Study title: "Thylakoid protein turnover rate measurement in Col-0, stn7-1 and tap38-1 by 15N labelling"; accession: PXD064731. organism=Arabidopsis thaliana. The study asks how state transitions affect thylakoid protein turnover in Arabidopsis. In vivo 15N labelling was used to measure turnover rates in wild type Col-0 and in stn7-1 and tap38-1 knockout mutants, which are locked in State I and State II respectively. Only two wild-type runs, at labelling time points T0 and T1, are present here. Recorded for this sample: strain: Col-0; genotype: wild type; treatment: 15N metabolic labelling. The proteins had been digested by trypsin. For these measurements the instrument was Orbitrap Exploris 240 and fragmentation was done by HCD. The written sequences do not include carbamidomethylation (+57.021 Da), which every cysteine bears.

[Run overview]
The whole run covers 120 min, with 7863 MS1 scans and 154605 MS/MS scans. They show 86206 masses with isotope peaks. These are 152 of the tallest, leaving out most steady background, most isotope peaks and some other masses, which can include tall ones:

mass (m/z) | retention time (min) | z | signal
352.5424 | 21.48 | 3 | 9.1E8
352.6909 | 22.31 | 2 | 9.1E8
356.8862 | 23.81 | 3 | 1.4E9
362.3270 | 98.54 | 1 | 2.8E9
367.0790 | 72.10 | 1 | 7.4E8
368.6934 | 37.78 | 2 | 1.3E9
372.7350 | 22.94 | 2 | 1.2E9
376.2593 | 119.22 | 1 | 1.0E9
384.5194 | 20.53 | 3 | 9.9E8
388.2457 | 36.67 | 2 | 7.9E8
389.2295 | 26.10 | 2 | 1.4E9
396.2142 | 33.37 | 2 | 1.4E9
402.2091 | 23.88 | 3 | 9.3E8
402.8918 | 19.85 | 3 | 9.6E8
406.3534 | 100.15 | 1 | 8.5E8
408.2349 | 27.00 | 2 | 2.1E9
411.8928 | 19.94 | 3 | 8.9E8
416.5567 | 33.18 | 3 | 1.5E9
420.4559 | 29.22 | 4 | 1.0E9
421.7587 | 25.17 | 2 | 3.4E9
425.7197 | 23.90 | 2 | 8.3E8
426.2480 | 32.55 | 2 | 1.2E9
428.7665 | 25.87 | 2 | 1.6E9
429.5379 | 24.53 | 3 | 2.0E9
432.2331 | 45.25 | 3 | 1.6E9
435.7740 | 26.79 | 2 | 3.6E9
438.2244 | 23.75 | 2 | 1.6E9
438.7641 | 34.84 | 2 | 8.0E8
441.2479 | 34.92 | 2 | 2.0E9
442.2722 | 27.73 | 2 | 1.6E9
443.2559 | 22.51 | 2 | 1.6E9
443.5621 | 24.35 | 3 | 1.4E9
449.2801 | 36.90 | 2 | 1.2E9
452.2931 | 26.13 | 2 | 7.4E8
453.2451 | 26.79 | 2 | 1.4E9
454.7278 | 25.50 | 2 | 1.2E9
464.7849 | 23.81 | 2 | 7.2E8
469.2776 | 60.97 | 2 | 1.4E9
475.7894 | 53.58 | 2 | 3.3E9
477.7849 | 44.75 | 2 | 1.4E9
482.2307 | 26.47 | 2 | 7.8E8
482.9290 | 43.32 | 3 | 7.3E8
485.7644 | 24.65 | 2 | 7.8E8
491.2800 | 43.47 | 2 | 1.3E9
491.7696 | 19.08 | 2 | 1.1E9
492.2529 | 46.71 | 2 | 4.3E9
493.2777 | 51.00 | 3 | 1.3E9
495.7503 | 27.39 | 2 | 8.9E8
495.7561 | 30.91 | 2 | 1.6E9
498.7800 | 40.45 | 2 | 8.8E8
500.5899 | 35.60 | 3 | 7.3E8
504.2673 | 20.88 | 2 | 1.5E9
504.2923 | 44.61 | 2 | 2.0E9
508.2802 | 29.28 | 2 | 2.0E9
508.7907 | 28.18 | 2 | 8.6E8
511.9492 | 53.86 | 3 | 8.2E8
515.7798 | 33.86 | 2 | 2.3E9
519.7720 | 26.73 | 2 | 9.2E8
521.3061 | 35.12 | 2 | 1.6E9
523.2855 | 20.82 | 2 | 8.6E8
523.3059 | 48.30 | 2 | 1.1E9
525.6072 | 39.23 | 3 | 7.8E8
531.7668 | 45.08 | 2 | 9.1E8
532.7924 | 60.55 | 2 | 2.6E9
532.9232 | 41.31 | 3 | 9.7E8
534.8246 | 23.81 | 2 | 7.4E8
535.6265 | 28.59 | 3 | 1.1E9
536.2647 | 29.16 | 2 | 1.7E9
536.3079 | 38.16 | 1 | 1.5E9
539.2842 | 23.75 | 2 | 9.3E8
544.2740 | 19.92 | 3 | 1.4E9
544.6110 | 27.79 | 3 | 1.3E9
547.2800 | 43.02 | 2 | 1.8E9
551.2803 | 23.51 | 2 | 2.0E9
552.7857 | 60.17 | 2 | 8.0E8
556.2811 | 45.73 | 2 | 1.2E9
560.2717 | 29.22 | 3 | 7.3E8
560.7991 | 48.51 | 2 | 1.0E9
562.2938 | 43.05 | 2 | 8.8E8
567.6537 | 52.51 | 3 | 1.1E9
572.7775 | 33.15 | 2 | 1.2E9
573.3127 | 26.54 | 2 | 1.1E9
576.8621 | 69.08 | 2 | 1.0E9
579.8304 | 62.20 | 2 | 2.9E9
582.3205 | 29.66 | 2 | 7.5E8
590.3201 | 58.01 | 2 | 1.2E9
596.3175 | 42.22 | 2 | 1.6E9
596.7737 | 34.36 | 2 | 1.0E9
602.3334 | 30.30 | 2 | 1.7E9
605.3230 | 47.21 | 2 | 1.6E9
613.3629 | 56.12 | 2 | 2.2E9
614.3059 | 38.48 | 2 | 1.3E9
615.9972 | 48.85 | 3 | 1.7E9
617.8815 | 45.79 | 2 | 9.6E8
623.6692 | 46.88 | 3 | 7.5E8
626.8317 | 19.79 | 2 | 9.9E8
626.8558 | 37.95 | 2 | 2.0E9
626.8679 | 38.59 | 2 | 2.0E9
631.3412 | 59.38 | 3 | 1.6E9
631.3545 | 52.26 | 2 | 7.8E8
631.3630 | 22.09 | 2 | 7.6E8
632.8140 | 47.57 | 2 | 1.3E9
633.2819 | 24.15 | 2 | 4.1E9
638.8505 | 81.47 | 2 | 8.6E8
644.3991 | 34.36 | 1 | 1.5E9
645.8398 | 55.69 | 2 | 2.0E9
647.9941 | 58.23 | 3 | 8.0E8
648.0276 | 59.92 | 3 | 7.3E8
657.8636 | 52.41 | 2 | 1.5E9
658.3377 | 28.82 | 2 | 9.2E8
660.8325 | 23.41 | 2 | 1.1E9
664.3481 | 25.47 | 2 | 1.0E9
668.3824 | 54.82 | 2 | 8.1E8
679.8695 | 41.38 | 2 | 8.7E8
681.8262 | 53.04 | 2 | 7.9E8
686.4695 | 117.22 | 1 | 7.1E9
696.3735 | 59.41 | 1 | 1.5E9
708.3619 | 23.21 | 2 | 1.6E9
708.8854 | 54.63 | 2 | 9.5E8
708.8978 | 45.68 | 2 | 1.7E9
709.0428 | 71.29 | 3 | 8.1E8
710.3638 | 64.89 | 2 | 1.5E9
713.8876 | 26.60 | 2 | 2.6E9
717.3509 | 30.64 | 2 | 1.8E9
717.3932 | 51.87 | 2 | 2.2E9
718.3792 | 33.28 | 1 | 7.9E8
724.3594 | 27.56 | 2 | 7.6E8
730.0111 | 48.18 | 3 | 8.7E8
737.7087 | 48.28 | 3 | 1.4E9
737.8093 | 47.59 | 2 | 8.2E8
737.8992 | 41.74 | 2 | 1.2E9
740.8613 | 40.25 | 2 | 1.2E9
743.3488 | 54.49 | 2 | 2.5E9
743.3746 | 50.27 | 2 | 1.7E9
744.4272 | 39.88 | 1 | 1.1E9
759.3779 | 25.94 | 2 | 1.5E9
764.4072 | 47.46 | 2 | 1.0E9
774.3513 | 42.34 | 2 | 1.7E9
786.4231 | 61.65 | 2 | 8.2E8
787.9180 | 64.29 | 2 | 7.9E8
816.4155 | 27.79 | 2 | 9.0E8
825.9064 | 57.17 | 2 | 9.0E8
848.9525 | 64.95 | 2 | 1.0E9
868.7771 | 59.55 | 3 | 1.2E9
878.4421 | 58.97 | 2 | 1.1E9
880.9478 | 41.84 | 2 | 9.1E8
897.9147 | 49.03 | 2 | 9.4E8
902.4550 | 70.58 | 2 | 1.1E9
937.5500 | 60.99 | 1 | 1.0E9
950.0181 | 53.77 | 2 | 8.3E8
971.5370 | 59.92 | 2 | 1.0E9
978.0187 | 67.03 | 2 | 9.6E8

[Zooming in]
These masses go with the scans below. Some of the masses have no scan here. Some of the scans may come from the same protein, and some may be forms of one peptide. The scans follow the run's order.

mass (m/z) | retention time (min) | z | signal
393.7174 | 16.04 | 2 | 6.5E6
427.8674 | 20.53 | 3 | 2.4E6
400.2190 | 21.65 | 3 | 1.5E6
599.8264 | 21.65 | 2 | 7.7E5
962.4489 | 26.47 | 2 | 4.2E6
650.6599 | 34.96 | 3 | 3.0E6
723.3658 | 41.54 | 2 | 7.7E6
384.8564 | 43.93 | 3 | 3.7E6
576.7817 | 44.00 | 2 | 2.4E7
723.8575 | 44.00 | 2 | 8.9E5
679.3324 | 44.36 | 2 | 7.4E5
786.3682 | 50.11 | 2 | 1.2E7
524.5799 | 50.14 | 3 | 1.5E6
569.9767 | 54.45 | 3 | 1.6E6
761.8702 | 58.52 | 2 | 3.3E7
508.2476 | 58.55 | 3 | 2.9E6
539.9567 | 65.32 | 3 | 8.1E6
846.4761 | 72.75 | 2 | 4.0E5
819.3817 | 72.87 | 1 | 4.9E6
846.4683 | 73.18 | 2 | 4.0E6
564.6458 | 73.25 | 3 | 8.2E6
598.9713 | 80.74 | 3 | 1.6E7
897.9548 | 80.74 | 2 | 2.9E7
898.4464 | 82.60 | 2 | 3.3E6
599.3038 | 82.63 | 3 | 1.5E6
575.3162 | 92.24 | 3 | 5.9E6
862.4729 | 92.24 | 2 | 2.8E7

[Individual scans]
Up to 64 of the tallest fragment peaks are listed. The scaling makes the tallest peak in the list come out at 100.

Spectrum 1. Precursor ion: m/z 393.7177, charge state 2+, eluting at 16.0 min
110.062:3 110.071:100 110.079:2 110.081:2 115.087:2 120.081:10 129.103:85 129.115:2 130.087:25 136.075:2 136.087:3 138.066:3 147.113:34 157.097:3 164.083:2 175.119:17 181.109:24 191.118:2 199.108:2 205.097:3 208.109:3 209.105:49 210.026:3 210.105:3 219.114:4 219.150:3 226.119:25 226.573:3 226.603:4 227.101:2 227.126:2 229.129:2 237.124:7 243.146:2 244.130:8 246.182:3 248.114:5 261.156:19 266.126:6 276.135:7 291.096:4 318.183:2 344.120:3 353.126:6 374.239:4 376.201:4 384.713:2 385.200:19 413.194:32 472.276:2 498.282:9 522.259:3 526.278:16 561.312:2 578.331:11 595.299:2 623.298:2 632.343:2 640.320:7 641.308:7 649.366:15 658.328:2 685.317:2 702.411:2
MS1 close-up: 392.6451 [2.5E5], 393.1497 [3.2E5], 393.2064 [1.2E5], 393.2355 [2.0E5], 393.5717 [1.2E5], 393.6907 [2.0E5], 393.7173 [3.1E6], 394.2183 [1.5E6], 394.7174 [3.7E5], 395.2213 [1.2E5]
Sequence: HAGFLNK (prob. 99%)
Protein: Magnesium-protoporphyrin IX monomethyl ester [oxidative] cyclase, chloroplastic (CRD1, Q9M591)
Fragment ions: imm. H (110.071) | y1-H2O (129.103) | b2 (209.105) | y1 (147.113) | b4 (413.194) | y1-NH3 (130.087) | a2 (181.109) | y2 (261.156) | p-NH3²⁺ (385.200) | b5 (526.278) | y6 (649.366) | y5 (578.331) | imm. F (120.081) | a5 (498.282) | y2-NH3 (244.130) | int(AGF) (276.135) | b6 (640.320) | b3 (266.126) | b3-H2O (248.114) | y3 (374.239) | int(GF) (205.097) | y2-H2O (243.146) | y6-NH3 (632.343) | b6-NH3 (623.298) | p-H2O²⁺ (384.713) | int(GFL) (318.183)

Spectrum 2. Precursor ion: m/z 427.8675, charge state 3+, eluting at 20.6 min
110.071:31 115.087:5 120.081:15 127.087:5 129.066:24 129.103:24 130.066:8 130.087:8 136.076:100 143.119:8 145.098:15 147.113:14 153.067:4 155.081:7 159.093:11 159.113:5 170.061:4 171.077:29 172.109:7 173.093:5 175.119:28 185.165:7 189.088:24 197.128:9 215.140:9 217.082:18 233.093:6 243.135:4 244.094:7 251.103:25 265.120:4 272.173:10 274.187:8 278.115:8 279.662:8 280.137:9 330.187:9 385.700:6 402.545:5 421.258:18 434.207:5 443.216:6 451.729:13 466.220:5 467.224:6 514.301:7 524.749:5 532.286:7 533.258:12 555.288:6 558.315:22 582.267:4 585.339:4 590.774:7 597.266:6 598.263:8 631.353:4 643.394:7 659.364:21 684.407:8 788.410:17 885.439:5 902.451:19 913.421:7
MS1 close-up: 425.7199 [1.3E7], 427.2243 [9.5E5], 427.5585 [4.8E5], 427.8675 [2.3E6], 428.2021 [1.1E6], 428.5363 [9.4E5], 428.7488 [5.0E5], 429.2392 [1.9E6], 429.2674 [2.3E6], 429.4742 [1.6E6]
Sequence: TDYNQ[Deamidated]THFVR (prob. 90%); alternatively TDYN[Deamidated]QTHFVR (prob. 10%)
Protein: Magnesium-protoporphyrin IX monomethyl ester [oxidative] cyclase, chloroplastic (CRD1, Q9M591)
Fragment ions (first sequence): imm. Y (136.076) | imm. H (110.071) | y1 (175.119) | a2 (189.088) | y4 (558.315) | y5 (659.364) | y7 (902.451) | y3 (421.258) | b2 (217.082) | y6 (788.410) | imm. F (120.081) | y7²⁺ (451.729) | y8²⁺ (533.258) | y5²⁺ (330.187) | int(YN) (278.115) | y2 (274.187) | y4²⁺ (279.662) | y9²⁺ (590.774) | int(NQ[Deamidated]) (244.094) | y7-NH3²⁺ (443.216) | y6-H2O²⁺ (385.700) | y8-NH3²⁺ (524.749) | y9-NH3²⁺ (582.267)

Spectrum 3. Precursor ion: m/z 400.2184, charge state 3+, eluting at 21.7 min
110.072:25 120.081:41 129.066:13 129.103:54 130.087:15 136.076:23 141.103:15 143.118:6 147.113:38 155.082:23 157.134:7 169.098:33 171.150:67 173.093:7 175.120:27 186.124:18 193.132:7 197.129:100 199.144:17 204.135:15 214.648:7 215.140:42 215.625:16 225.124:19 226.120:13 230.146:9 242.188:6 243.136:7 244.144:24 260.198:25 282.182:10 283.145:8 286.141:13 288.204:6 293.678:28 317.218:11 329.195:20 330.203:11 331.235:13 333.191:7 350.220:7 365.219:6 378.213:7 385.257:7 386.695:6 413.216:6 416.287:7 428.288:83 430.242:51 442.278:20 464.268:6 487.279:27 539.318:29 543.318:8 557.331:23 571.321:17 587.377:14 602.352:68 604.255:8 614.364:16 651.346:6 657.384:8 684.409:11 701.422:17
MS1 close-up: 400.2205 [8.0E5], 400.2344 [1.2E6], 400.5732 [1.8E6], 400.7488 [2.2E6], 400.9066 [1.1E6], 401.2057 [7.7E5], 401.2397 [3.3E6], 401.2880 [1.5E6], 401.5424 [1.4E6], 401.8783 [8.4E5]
Sequence: EAADKLQ[Deamidated]GPLR (prob. 85%); alternatively another sequence or form (prob. 15%)
Protein: Magnesium-protoporphyrin IX monomethyl ester [oxidative] cyclase, chloroplastic (CRD1, Q9M591)
Fragment ions: y1 (175.120) | y4 (442.278) | y5 (571.321) | y6 (684.409) | y3 (385.257) | y3²⁺ (193.132) | a2 (173.093) | y2 (288.204) | y8²⁺ (464.268)

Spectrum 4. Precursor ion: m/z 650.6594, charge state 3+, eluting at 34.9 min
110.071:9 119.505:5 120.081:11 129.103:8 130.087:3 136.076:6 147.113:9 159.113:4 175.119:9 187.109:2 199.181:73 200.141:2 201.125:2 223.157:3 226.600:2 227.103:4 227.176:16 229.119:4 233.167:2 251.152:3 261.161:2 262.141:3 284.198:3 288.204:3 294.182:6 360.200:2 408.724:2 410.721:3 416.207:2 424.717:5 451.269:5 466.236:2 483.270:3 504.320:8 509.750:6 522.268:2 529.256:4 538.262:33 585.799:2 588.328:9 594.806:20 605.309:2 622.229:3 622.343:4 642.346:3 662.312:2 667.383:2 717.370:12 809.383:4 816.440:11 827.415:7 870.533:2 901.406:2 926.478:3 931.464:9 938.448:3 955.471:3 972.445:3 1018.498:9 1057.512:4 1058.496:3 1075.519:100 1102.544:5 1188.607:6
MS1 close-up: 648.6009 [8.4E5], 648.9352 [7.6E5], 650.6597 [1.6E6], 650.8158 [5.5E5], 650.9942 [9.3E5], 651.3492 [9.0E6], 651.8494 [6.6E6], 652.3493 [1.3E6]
Sequence: HLKENPEFQCYPIFK (prob. 99%)
Protein: Magnesium-protoporphyrin IX monomethyl ester [oxidative] cyclase, chloroplastic (CRD1, Q9M591)
Fragment ions: imm. F (120.081) | imm. H (110.071) | y1 (147.113) | y1-H2O (129.103) | y4 (504.320) | y6 (827.415) | y2 (294.182) | imm. Y (136.076) | y8 (1102.544) | b7²⁺ (424.717) | y1-NH3 (130.087) | b2 (251.152) | y7 (955.471) | a2 (223.157) | y7-NH3 (938.448) | y5 (667.383) | b5-NH3 (605.309) | b6²⁺ (360.200) | b7-NH3²⁺ (416.207)

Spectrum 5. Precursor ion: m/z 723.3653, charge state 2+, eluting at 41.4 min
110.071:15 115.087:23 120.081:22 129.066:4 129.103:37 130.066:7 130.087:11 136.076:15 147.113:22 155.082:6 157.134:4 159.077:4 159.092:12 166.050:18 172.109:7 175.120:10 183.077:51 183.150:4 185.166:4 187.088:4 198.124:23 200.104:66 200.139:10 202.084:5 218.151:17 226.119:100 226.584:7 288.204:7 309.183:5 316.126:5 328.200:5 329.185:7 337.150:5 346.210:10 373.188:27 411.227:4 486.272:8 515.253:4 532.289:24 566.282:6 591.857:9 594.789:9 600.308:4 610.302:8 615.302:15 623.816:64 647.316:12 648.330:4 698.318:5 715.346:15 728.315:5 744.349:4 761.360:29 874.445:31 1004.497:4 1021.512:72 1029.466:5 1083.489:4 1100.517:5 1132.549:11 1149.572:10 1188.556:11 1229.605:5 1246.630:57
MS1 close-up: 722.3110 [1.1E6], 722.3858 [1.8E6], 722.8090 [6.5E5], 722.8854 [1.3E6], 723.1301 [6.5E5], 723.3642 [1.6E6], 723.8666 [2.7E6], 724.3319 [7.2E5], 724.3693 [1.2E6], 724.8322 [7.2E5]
Sequence: AQPQFLNDWQAK (prob. 99%)
Protein: Magnesium-protoporphyrin IX monomethyl ester [oxidative] cyclase, chloroplastic (CRD1, Q9M591)
Fragment ions: int(QP) (226.119) | y8 (1021.512) | b2 (200.104) | y10²⁺ (623.816) | y10 (1246.630) | b2-NH3 (183.077) | y1-H2O (129.103) | y7 (874.445) | y6 (761.360) | int(PQF) (373.188) | y4 (532.289) | int(QP-CO) (198.124) | y1 (147.113) | imm. F (120.081) | y2 (218.151) | y10-NH3²⁺ (615.302) | int(PQFLND) (715.346) | imm. W (159.092) | y5 (647.316) | y9-NH3 (1132.549) | y1-NH3 (130.087) | y9 (1149.572) | y3 (346.210) | y2-H2O (200.139) | int(PQFL) (486.272) | y3-NH3 (329.185) | a2 (172.109) | y9-H2O²⁺ (566.282) | y10-NH3 (1229.605) | b9 (1100.517) | y3-H2O (328.200) | b9-NH3 (1083.489)

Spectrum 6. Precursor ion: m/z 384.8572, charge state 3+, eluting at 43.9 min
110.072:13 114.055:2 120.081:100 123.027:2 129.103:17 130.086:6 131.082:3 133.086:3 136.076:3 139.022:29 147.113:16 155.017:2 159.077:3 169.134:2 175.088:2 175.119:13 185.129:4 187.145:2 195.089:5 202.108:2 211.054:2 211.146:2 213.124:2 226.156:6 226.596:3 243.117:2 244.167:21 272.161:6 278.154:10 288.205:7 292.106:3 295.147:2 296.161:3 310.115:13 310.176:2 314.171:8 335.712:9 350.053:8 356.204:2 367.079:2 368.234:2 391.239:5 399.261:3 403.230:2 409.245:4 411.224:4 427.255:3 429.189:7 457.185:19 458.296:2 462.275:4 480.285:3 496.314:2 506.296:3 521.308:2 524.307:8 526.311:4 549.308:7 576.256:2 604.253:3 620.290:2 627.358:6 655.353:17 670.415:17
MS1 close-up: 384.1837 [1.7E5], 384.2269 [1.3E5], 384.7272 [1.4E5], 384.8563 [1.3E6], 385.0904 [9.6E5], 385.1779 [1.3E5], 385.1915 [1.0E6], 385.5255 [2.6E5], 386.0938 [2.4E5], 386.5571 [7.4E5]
Sequence: HGDFFSALMK (prob. 99%)
Protein: Magnesium-protoporphyrin IX monomethyl ester [oxidative] cyclase, chloroplastic (CRD1, Q9M591)
Fragment ions: imm. F (120.081) | b4 (457.185) | y1-H2O (129.103) | y1 (147.113) | imm. H (110.072) | b3 (310.115) | y2 (278.154) | a4 (429.189) | y5 (549.308) | int(SAL) (272.161) | y1-NH3 (130.086) | y3 (391.239) | b2 (195.089) | int(AL) (185.129) | y4 (462.275) | int(SA-CO) (131.082) | int(SA) (159.077) | b5 (604.253) | b3-H2O (292.106) | int(FF) (295.147) | a5 (576.256)

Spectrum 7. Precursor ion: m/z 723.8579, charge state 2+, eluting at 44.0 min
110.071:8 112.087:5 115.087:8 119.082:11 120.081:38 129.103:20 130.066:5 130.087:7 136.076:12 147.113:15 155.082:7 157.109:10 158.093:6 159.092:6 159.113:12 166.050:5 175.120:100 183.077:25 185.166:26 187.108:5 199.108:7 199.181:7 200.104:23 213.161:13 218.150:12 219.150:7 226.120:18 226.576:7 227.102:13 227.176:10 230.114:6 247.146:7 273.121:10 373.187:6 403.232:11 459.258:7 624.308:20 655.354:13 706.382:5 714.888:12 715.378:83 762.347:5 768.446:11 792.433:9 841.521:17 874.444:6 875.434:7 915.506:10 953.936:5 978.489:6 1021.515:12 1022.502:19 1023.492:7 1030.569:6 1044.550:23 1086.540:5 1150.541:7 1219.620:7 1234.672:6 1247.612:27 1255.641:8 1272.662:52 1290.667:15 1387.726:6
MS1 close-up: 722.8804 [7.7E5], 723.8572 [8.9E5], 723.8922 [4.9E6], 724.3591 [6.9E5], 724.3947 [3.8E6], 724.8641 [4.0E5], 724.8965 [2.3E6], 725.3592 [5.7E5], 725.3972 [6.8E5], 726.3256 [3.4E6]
Compared with scan 5, this peptide measures about 0.99 Da heavier. Recurring here: scan 5's b2, y1 and y2. Moved by the same mass, divided by the ion's charge: that scan's y6 to 762.347, y7 to 875.434, y8 to 1022.502, y10 to 1247.612, y10²⁺ to 624.308.
Sequence: AQPQFLNDWQ[Deamidated]AK (prob. 60%); alternatively AQPQFLN[Deamidated]DWQAK (prob. 35%)
Protein: Magnesium-protoporphyrin IX monomethyl ester [oxidative] cyclase, chloroplastic (CRD1, Q9M591)
Fragment ions (first sequence): imm. F (120.081) | y10 (1247.612) | b2-NH3 (183.077) | b2 (200.104) | y1-H2O (129.103) | y10²⁺ (624.308) | y8 (1022.502) | y1 (147.113) | y2 (218.150) | y1-NH3 (130.087) | y7 (875.434) | imm. W (159.092) | int(PQF) (373.187) | y6 (762.347)

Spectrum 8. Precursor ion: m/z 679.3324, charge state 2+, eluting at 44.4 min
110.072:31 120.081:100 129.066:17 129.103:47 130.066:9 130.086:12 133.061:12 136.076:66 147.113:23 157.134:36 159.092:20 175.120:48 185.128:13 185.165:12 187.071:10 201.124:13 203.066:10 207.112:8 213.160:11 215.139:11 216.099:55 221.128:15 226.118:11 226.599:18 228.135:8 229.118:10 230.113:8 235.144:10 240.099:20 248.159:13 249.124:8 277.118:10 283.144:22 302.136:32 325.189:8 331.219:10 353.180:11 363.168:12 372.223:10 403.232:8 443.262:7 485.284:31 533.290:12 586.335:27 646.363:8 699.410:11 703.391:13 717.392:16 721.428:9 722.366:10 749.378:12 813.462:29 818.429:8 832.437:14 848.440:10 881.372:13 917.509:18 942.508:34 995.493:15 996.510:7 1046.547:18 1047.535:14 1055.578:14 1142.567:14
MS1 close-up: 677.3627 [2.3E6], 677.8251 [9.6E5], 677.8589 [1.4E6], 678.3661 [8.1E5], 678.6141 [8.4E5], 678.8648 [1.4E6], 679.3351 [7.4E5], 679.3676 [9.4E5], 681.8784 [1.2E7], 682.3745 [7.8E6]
Sequence: TNFYEGIGLN[Deamidated]TK (prob. 95%)
Protein: Magnesium-protoporphyrin IX monomethyl ester [oxidative] cyclase, chloroplastic (CRD1, Q9M591)
Fragment ions: imm. F (120.081) | imm. Y (136.076) | b2 (216.099) | y1-H2O (129.103) | y1 (147.113) | b9 (995.493) | y10 (1142.567) | y8 (832.437) | y7 (703.391) | y2 (248.159) | b3 (363.168) | y1-NH3 (130.086) | y5 (533.290) | int(GIG) (228.135)

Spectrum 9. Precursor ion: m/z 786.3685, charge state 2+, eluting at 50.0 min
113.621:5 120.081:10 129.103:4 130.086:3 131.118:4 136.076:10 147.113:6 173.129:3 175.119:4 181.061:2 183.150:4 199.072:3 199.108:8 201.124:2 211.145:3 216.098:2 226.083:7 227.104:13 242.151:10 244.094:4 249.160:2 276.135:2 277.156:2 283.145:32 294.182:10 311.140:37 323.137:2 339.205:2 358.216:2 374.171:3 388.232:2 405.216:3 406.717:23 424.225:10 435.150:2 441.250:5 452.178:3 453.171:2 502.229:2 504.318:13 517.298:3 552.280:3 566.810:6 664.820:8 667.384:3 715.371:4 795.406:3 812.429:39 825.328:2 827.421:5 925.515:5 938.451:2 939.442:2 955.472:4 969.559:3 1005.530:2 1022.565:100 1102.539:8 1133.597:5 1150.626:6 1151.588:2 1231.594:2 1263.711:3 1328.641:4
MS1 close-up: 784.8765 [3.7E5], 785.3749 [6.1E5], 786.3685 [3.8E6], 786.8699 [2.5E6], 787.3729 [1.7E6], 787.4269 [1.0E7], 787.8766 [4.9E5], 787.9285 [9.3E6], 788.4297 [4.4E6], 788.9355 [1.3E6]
Relative to scan 4, this peptide measures about 378.23 Da lighter. Recurring here: that scan's y1, y2, y4, y5, y6, y7 and y8.
Sequence: ENPEFQCYPIFK (prob. 99%)
Protein: Magnesium-protoporphyrin IX monomethyl ester [oxidative] cyclase, chloroplastic (CRD1, Q9M591)
Fragment ions: y4 (504.318) | imm. F (120.081) | imm. Y (136.076) | y2 (294.182) | y10²⁺ (664.820) | y8 (1102.539) | b2-H2O (226.083) | y1 (147.113) | y6 (827.421) | b2 (244.094) | y7 (955.472) | y10 (1328.641) | y1-H2O (129.103) | y5 (667.384) | y1-NH3 (130.086) | int(PEF) (374.171) | b4-H2O (452.178) | y7-NH3 (938.451) | y9 (1231.594) | int(PEFQCY) (825.328) | y2-NH3 (277.156) | int(PIF) (358.216) | b3-H2O (323.137) | int(PEFQ) (502.229) | a2 (216.098)

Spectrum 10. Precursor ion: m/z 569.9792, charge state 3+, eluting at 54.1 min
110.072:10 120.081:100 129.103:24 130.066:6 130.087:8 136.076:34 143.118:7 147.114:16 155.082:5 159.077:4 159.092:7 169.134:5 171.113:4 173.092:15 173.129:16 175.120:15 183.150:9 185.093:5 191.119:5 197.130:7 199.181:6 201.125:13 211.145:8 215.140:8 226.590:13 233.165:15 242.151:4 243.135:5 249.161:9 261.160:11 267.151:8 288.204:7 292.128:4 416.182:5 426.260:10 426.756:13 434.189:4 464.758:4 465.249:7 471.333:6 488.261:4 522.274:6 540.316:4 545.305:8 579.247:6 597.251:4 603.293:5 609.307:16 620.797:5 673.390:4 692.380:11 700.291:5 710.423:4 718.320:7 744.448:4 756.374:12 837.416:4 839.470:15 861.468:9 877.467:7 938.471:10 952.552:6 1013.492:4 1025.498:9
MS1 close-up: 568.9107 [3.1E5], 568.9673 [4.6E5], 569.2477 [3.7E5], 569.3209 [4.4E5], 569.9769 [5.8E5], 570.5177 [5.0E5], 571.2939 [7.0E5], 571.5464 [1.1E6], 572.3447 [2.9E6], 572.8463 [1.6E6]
Sequence: KTNPVVAEIFSLM[Oxidation]SR (prob. 99%)
Protein: Magnesium-protoporphyrin IX monomethyl ester [oxidative] cyclase, chloroplastic (CRD1, Q9M591)
Fragment ions: imm. F (120.081) | y5 (609.307) | y1 (175.120) | b8 (839.470) | y6 (756.374) | y6-CH4SO (692.380) | y5-CH4SO (545.305) | y4 (522.274) | b9 (952.552) | b7 (710.423) | b5 (540.316)

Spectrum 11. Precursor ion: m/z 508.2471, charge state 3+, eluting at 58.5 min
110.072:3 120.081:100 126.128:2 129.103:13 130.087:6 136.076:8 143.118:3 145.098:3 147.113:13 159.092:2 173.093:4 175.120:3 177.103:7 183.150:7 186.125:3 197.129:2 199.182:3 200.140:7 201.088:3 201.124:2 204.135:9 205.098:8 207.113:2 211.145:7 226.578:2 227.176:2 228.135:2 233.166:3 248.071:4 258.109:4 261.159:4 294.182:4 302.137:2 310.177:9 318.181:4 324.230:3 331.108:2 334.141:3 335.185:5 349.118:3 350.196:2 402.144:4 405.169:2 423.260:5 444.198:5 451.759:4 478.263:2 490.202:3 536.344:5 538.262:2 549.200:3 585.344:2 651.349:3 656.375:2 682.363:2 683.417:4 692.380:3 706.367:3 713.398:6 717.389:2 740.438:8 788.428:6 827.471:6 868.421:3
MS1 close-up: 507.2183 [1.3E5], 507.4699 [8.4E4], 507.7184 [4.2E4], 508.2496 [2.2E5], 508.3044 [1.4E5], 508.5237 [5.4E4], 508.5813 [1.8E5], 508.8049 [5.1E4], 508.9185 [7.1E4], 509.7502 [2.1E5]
Sequence: SCTAEFSGFLLYK (prob. 99%)
Protein: Magnesium-protoporphyrin IX monomethyl ester [oxidative] cyclase, chloroplastic (CRD1, Q9M591)
Fragment ions: imm. F (120.081) | y1 (147.113) | y1-H2O (129.103) | y2 (310.177) | int(GF) (205.098) | imm. Y (136.076) | y6 (740.438) | int(GF-CO) (177.103) | y1-NH3 (130.087) | y7 (827.471) | y4 (536.344) | y3 (423.260) | int(GFL) (318.181) | b4-H2O (402.144) | int(FL) (261.159) | y5 (683.417) | b2 (248.071) | int(TA) (173.093) | int(FL-CO) (233.166) | b5 (549.200) | int(TA-CO) (145.098) | int(AE) (201.088) | b3 (349.118) | int(LL-CO) (199.182) | int(TAE) (302.137) | int(LL) (227.176) | b3-H2O (331.108)

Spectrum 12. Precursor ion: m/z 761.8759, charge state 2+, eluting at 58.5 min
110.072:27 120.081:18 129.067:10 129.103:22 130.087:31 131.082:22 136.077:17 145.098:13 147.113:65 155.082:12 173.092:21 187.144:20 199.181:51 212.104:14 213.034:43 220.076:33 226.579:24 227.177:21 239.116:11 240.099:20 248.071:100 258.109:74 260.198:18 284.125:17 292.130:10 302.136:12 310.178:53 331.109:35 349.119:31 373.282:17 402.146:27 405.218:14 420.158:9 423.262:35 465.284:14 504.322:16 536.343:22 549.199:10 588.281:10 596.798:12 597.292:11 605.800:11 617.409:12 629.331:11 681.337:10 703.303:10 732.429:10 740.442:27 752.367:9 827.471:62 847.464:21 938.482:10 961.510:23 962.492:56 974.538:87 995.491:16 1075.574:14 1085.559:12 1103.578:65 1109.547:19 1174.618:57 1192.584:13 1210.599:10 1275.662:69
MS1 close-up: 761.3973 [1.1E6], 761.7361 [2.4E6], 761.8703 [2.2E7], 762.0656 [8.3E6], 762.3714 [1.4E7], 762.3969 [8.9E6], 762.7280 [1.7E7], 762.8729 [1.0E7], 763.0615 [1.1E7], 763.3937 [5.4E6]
Same neutral mass as scan 11, at another charge and at about the same time. The peaks in common include that scan's b3, b5, y1, y2, y3, y4, y6 and y7.
Sequence: SCTAEFSGFLLYK (prob. 90%)
Protein: Magnesium-protoporphyrin IX monomethyl ester [oxidative] cyclase, chloroplastic (CRD1, Q9M591)
Fragment ions: b2 (248.071) | y8 (974.538) | y11 (1275.662) | y1 (147.113) | y9 (1103.578) | y7 (827.471) | y10 (1174.618) | y2 (310.178) | y3 (423.262) | b3-H2O (331.109) | a2 (220.076) | y1-NH3 (130.087) | b3 (349.119) | b4-H2O (402.146) | y6 (740.442) | y4 (536.343) | y1-H2O (129.103) | int(TA) (173.092) | imm. F (120.081) | int(TAE-H2O) (284.125) | imm. Y (136.077) | int(SGFL) (405.218) | int(TA-CO) (145.098) | int(TAE) (302.136) | int(TA-H2O) (155.082) | y11-H2O²⁺ (629.331) | int(FSG) (292.130) | b5 (549.199) | b4 (420.158)
Looks chimeric with: IITHPNFNGNTLDNDIMLIK (3+, m/z 761.73): b2 (227.177) | y2 (260.198) | y3 (373.282) | b4 (465.284) | y4 (504.322) | y5 (617.409) | y8 (961.510)

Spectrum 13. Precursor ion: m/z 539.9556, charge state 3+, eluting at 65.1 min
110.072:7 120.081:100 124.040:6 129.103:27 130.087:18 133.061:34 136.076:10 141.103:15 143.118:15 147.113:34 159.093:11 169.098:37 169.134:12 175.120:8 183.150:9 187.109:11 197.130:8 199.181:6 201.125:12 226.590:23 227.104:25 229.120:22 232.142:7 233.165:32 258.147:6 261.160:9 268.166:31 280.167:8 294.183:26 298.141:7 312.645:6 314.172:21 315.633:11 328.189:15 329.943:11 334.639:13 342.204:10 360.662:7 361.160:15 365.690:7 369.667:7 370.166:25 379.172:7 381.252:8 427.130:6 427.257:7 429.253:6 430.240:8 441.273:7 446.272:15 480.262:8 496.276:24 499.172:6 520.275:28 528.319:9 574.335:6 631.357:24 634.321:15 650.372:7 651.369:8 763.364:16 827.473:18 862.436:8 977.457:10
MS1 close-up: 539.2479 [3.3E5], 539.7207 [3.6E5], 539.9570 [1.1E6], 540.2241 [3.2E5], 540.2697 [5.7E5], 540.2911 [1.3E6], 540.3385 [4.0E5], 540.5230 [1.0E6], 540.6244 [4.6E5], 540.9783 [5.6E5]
Sequence: IFPAVLDVENPEFK (prob. 99%)
Protein: Magnesium-protoporphyrin IX monomethyl ester [oxidative] cyclase, chloroplastic (CRD1, Q9M591)
Fragment ions: imm. F (120.081) | y1 (147.113) | a2 (233.165) | int(PAV) (268.166) | y4 (520.275) | y1-H2O (129.103) | y2 (294.183) | int(PAVLD) (496.276) | y1-NH3 (130.087) | y6 (763.364) | y5 (634.321) | int(VLD) (328.189) | y8 (977.457) | b5 (528.319) | b2 (261.160) | y7 (862.436) | int(PAVL) (381.252) | int(VLDV) (427.257) | b4 (429.253)

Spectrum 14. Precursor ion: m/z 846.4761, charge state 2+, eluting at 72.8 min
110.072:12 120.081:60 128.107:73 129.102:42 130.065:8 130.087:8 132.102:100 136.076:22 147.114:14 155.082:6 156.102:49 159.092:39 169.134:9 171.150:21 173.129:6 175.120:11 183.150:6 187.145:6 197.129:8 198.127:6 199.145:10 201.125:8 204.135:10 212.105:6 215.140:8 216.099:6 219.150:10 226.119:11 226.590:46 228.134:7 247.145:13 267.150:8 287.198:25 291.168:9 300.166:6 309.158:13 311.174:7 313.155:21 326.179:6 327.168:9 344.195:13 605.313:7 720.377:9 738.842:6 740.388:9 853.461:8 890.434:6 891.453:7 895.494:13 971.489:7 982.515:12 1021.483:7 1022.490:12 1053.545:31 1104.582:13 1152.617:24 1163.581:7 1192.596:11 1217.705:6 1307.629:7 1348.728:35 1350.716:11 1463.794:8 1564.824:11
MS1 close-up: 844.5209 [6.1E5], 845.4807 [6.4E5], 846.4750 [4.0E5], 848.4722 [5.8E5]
Sequence: KTNPVVAEIFSLMSR (prob. 90%)
Protein: Magnesium-protoporphyrin IX monomethyl ester [oxidative] cyclase, chloroplastic (CRD1, Q9M591)
Fragment ions: imm. F (120.081) | y12 (1348.728) | y9 (1053.545) | y10 (1152.617) | int(TNP) (313.155) | b3 (344.195) | y8 (982.515) | y1 (175.120) | y6 (740.388) | b3-NH3 (327.168) | y7 (853.461) | int(NPV) (311.174) | b3-H2O (326.179)

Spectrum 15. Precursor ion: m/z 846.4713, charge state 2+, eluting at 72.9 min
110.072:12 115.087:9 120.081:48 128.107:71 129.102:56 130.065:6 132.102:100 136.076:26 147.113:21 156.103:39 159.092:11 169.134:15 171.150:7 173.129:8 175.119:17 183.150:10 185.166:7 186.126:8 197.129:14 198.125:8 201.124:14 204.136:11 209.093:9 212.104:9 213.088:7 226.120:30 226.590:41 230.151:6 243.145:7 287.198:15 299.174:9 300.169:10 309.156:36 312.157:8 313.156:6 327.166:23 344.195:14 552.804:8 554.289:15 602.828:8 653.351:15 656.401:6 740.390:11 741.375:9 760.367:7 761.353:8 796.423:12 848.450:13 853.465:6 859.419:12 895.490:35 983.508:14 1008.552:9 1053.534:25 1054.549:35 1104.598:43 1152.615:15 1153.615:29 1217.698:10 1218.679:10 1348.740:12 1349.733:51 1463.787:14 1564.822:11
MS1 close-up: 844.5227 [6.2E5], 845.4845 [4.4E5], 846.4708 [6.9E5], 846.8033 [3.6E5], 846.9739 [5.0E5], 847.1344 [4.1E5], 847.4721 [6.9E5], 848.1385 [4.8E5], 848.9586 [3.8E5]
The same precursor as scan 14 and at about the same time. Shared peaks include scan 14's b3, y1, y6, y7, y9, y10 and y12.
Sequence: KTNPVVAEIFSLMSR (prob. 90%)
Protein: Magnesium-protoporphyrin IX monomethyl ester [oxidative] cyclase, chloroplastic (CRD1, Q9M591)
Fragment ions: imm. F (120.081) | y9 (1053.534) | b3-NH3 (327.166) | y1 (175.119) | y10 (1152.615) | b3 (344.195) | y12 (1348.740) | y6 (740.390) | y7 (853.465) | b2 (230.151)

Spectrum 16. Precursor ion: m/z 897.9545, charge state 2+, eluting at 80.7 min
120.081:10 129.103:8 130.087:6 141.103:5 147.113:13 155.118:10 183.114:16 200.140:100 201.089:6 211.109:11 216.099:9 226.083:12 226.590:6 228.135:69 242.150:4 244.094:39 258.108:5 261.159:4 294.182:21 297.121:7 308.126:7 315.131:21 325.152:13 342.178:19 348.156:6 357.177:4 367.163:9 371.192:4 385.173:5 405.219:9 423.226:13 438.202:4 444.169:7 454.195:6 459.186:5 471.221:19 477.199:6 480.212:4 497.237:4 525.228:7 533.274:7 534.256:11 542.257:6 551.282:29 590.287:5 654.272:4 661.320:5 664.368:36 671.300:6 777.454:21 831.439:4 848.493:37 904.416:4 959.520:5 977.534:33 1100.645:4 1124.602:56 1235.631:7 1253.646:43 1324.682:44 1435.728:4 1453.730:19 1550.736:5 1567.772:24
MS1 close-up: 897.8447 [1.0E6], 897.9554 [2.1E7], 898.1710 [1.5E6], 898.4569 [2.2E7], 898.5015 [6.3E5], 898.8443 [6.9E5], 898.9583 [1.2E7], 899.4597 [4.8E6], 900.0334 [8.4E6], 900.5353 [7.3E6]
Sequence: NLNEAEFEALLQEFK (prob. 99%)
Protein: Magnesium-protoporphyrin IX monomethyl ester [oxidative] cyclase, chloroplastic (CRD1, Q9M591)
Fragment ions: a2 (200.140) | b2 (228.135) | y9 (1124.602) | y11 (1324.682) | y10 (1253.646) | int(NE) (244.094) | y7 (848.493) | y5 (664.368) | y8 (977.534) | y4 (551.282) | y13 (1567.772) | y6 (777.454) | int(NEA) (315.131) | y2 (294.182) | b3 (342.178) | y12 (1453.730) | b4 (471.221) | y1 (147.113) | b3-NH3 (325.152) | y3 (423.226) | int(NE-H2O) (226.083) | b2-NH3 (211.109) | y4-NH3 (534.256) | imm. F (120.081) | int(NE-CO) (216.099) | y3-H2O (405.219) | y1-H2O (129.103) | int(NEA-H2O) (297.121) | y4-H2O (533.274) | y10-H2O (1235.631) | b5-NH3 (525.228) | int(AEF) (348.156) | b4-NH3 (454.195) | b5 (542.257) | int(EA) (201.089) | y1-NH3 (130.087) | b6 (671.300) | int(EAEF) (477.199) | y13-NH3 (1550.736) | y8-H2O (959.520) | int(QE) (258.108) | int(LNE) (357.177) | b6-NH3 (654.272) | int(LQ) (242.150) | int(LQE) (371.192)

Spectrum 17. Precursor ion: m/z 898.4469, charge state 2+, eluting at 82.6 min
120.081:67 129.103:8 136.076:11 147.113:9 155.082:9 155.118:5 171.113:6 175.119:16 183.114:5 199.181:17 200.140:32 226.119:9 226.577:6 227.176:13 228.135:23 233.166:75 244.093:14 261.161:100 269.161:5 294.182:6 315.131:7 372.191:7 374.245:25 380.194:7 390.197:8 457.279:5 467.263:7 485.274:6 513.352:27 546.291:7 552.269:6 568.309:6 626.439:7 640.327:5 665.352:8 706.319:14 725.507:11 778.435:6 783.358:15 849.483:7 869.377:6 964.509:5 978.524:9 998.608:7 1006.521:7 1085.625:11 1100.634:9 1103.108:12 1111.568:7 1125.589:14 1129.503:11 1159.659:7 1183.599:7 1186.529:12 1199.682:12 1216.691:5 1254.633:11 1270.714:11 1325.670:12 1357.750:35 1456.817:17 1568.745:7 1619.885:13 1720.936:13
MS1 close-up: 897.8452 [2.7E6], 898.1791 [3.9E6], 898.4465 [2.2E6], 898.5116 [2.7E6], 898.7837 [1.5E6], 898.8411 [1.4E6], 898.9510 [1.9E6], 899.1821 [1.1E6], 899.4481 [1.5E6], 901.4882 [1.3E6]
Relative to scan 16, this peptide measures about 0.98 Da heavier. Shared peaks include that scan's b2, y1 and y2. Moved by the same mass: that scan's y4 to 552.269, y5 to 665.352, y6 to 778.435, y7 to 849.483, y8 to 978.524.
Sequence: NLNEAEFEALLQ[Deamidated]EFK (prob. 98%)
Protein: Magnesium-protoporphyrin IX monomethyl ester [oxidative] cyclase, chloroplastic (CRD1, Q9M591)
Fragment ions: imm. F (120.081) | a2 (200.140) | b2 (228.135) | y9 (1125.589) | y11 (1325.670) | y10 (1254.633) | y8 (978.524) | y1 (147.113) | y1-H2O (129.103) | y5 (665.352) | y7 (849.483) | y13 (1568.745) | int(NEA) (315.131) | y2 (294.182) | y4 (552.269) | y6 (778.435)

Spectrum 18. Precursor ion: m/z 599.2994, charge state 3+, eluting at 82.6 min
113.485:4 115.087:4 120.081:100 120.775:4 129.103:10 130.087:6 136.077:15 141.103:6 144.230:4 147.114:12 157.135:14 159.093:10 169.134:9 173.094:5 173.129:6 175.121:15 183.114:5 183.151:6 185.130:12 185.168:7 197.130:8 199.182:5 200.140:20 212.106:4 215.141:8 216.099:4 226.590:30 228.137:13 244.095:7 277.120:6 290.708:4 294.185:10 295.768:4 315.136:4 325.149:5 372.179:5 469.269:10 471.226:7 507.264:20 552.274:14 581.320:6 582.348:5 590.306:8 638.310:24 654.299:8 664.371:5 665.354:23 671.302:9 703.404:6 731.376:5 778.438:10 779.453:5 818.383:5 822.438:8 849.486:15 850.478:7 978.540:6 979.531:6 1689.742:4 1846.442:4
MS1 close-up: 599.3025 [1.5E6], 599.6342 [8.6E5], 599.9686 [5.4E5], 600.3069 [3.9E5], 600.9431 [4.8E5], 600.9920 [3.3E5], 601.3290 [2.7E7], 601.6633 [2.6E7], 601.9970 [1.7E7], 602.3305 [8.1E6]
Same neutral mass as scan 17, at another charge and at about the same time. Recurring here: that scan's b2, y1, y2, y4, y5, y6, y7 and y8.
Sequence: NLNEAEFEALLQ[Deamidated]EFK (prob. 98%)
Protein: Magnesium-protoporphyrin IX monomethyl ester [oxidative] cyclase, chloroplastic (CRD1, Q9M591)
Fragment ions: imm. F (120.081) | y5 (665.354) | a2 (200.140) | y7 (849.486) | y4 (552.274) | int(AL-CO) (157.135) | b2 (228.137) | y1 (147.114) | int(AL) (185.130) | y6 (778.438) | y2 (294.185) | y1-H2O (129.103) | b6 (671.302) | int(NE) (244.095) | b4 (471.226) | int(EF) (277.120) | y1-NH3 (130.087) | y8 (978.540) | b7 (818.383) | b3-NH3 (325.149) | int(LQ[Deamidated]E) (372.179) | int(NEA) (315.136) | int(NE-CO) (216.099)

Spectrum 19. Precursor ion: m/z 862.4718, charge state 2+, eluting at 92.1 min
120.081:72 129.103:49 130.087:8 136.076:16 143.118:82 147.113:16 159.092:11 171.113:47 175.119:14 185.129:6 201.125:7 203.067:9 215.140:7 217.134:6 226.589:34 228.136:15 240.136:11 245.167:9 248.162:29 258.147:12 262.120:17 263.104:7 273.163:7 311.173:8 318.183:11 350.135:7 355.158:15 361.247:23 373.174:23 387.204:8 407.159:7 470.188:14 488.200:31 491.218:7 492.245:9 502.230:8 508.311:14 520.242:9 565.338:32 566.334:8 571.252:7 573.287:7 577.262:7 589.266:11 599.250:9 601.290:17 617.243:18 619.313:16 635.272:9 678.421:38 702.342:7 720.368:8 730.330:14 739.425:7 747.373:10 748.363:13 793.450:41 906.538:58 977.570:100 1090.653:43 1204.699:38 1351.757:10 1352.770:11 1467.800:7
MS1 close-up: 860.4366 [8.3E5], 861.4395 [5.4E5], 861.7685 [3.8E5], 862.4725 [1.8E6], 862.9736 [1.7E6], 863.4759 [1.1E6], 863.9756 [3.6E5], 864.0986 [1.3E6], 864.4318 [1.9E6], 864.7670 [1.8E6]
Sequence: GLSDFNLALDLGFLTK (prob. 99%)
Protein: Magnesium-protoporphyrin IX monomethyl ester [oxidative] cyclase, chloroplastic (CRD1, Q9M591)
Fragment ions: y9 (977.570) | a2 (143.118) | imm. F (120.081) | y8 (906.538) | y1-H2O (129.103) | b2 (171.113) | y10 (1090.653) | y7 (793.450) | y6 (678.421) | y11 (1204.699) | y5 (565.338) | y2 (248.162) | y3 (361.247) | b4 (373.174) | int(FN) (262.120) | y1 (147.113) | int(NL) (228.136) | b4-H2O (355.158) | y4 (508.311) | b3 (258.147) | y12 M+1 (1352.770) | int(LGF) (318.183) | b3-H2O (240.136) | y12 (1351.757) | b7 (747.373) | b5 (520.242) | a5 (492.245) | int(SD) (203.067) | b5-H2O (502.230) | y1-NH3 (130.087) | int(LS) (201.125) | int(SDF) (350.135) | int(DF) (263.104) | int(LT) (215.140) | int(LA) (185.129)

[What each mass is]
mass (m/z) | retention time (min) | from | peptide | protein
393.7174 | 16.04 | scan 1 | HAGFLNK | CRD1
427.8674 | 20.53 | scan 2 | TDYNQ[Deamidated]THFVR (site uncertain) | CRD1
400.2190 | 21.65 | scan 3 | EAADKLQ[Deamidated]GPLR | CRD1
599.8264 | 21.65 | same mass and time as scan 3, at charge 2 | EAADKLQ[Deamidated]GPLR | CRD1
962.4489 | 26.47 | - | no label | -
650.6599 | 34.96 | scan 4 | HLKENPEFQCYPIFK | CRD1
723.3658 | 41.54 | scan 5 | AQPQFLNDWQAK | CRD1
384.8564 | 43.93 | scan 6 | HGDFFSALMK | CRD1
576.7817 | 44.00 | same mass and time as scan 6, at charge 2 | HGDFFSALMK | CRD1
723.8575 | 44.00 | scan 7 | AQPQFLNDWQ[Deamidated]AK (site uncertain) | CRD1
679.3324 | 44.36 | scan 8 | TNFYEGIGLN[Deamidated]TK | CRD1
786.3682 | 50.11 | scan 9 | ENPEFQCYPIFK | CRD1
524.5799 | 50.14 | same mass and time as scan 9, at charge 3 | ENPEFQCYPIFK | CRD1
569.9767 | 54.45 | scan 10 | KTNPVVAEIFSLM[Oxidation]SR | CRD1
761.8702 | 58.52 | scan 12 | SCTAEFSGFLLYK | CRD1
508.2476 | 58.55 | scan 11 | SCTAEFSGFLLYK | CRD1
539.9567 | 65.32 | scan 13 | IFPAVLDVENPEFK | CRD1
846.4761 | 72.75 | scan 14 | KTNPVVAEIFSLMSR | CRD1
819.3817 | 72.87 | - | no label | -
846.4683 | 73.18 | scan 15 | KTNPVVAEIFSLMSR | CRD1
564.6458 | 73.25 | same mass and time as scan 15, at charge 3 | KTNPVVAEIFSLMSR | CRD1
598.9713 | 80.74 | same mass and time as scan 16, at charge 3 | NLNEAEFEALLQEFK | CRD1
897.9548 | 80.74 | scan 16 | NLNEAEFEALLQEFK | CRD1
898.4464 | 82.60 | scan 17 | NLNEAEFEALLQ[Deamidated]EFK | CRD1
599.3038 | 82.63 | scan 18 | NLNEAEFEALLQ[Deamidated]EFK | CRD1
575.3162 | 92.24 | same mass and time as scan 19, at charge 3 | GLSDFNLALDLGFLTK | CRD1
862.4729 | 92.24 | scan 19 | GLSDFNLALDLGFLTK | CRD1

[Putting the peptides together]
- Scans 1, 2, 3, 4, 5, 6, 7, 8, 9, 10, 11, 12, 13, 14, 15, 16, 17, 18 and 19: 13 peptides of Magnesium-protoporphyrin IX monomethyl ester [oxidative] cyclase, chloroplastic (CRD1, Q9M591). These scans cover residues 89-113, 119-129, 139-151, 159-173, 178-200, 233-247, 259-280, 302-313 and 330-343 of its 409 residues.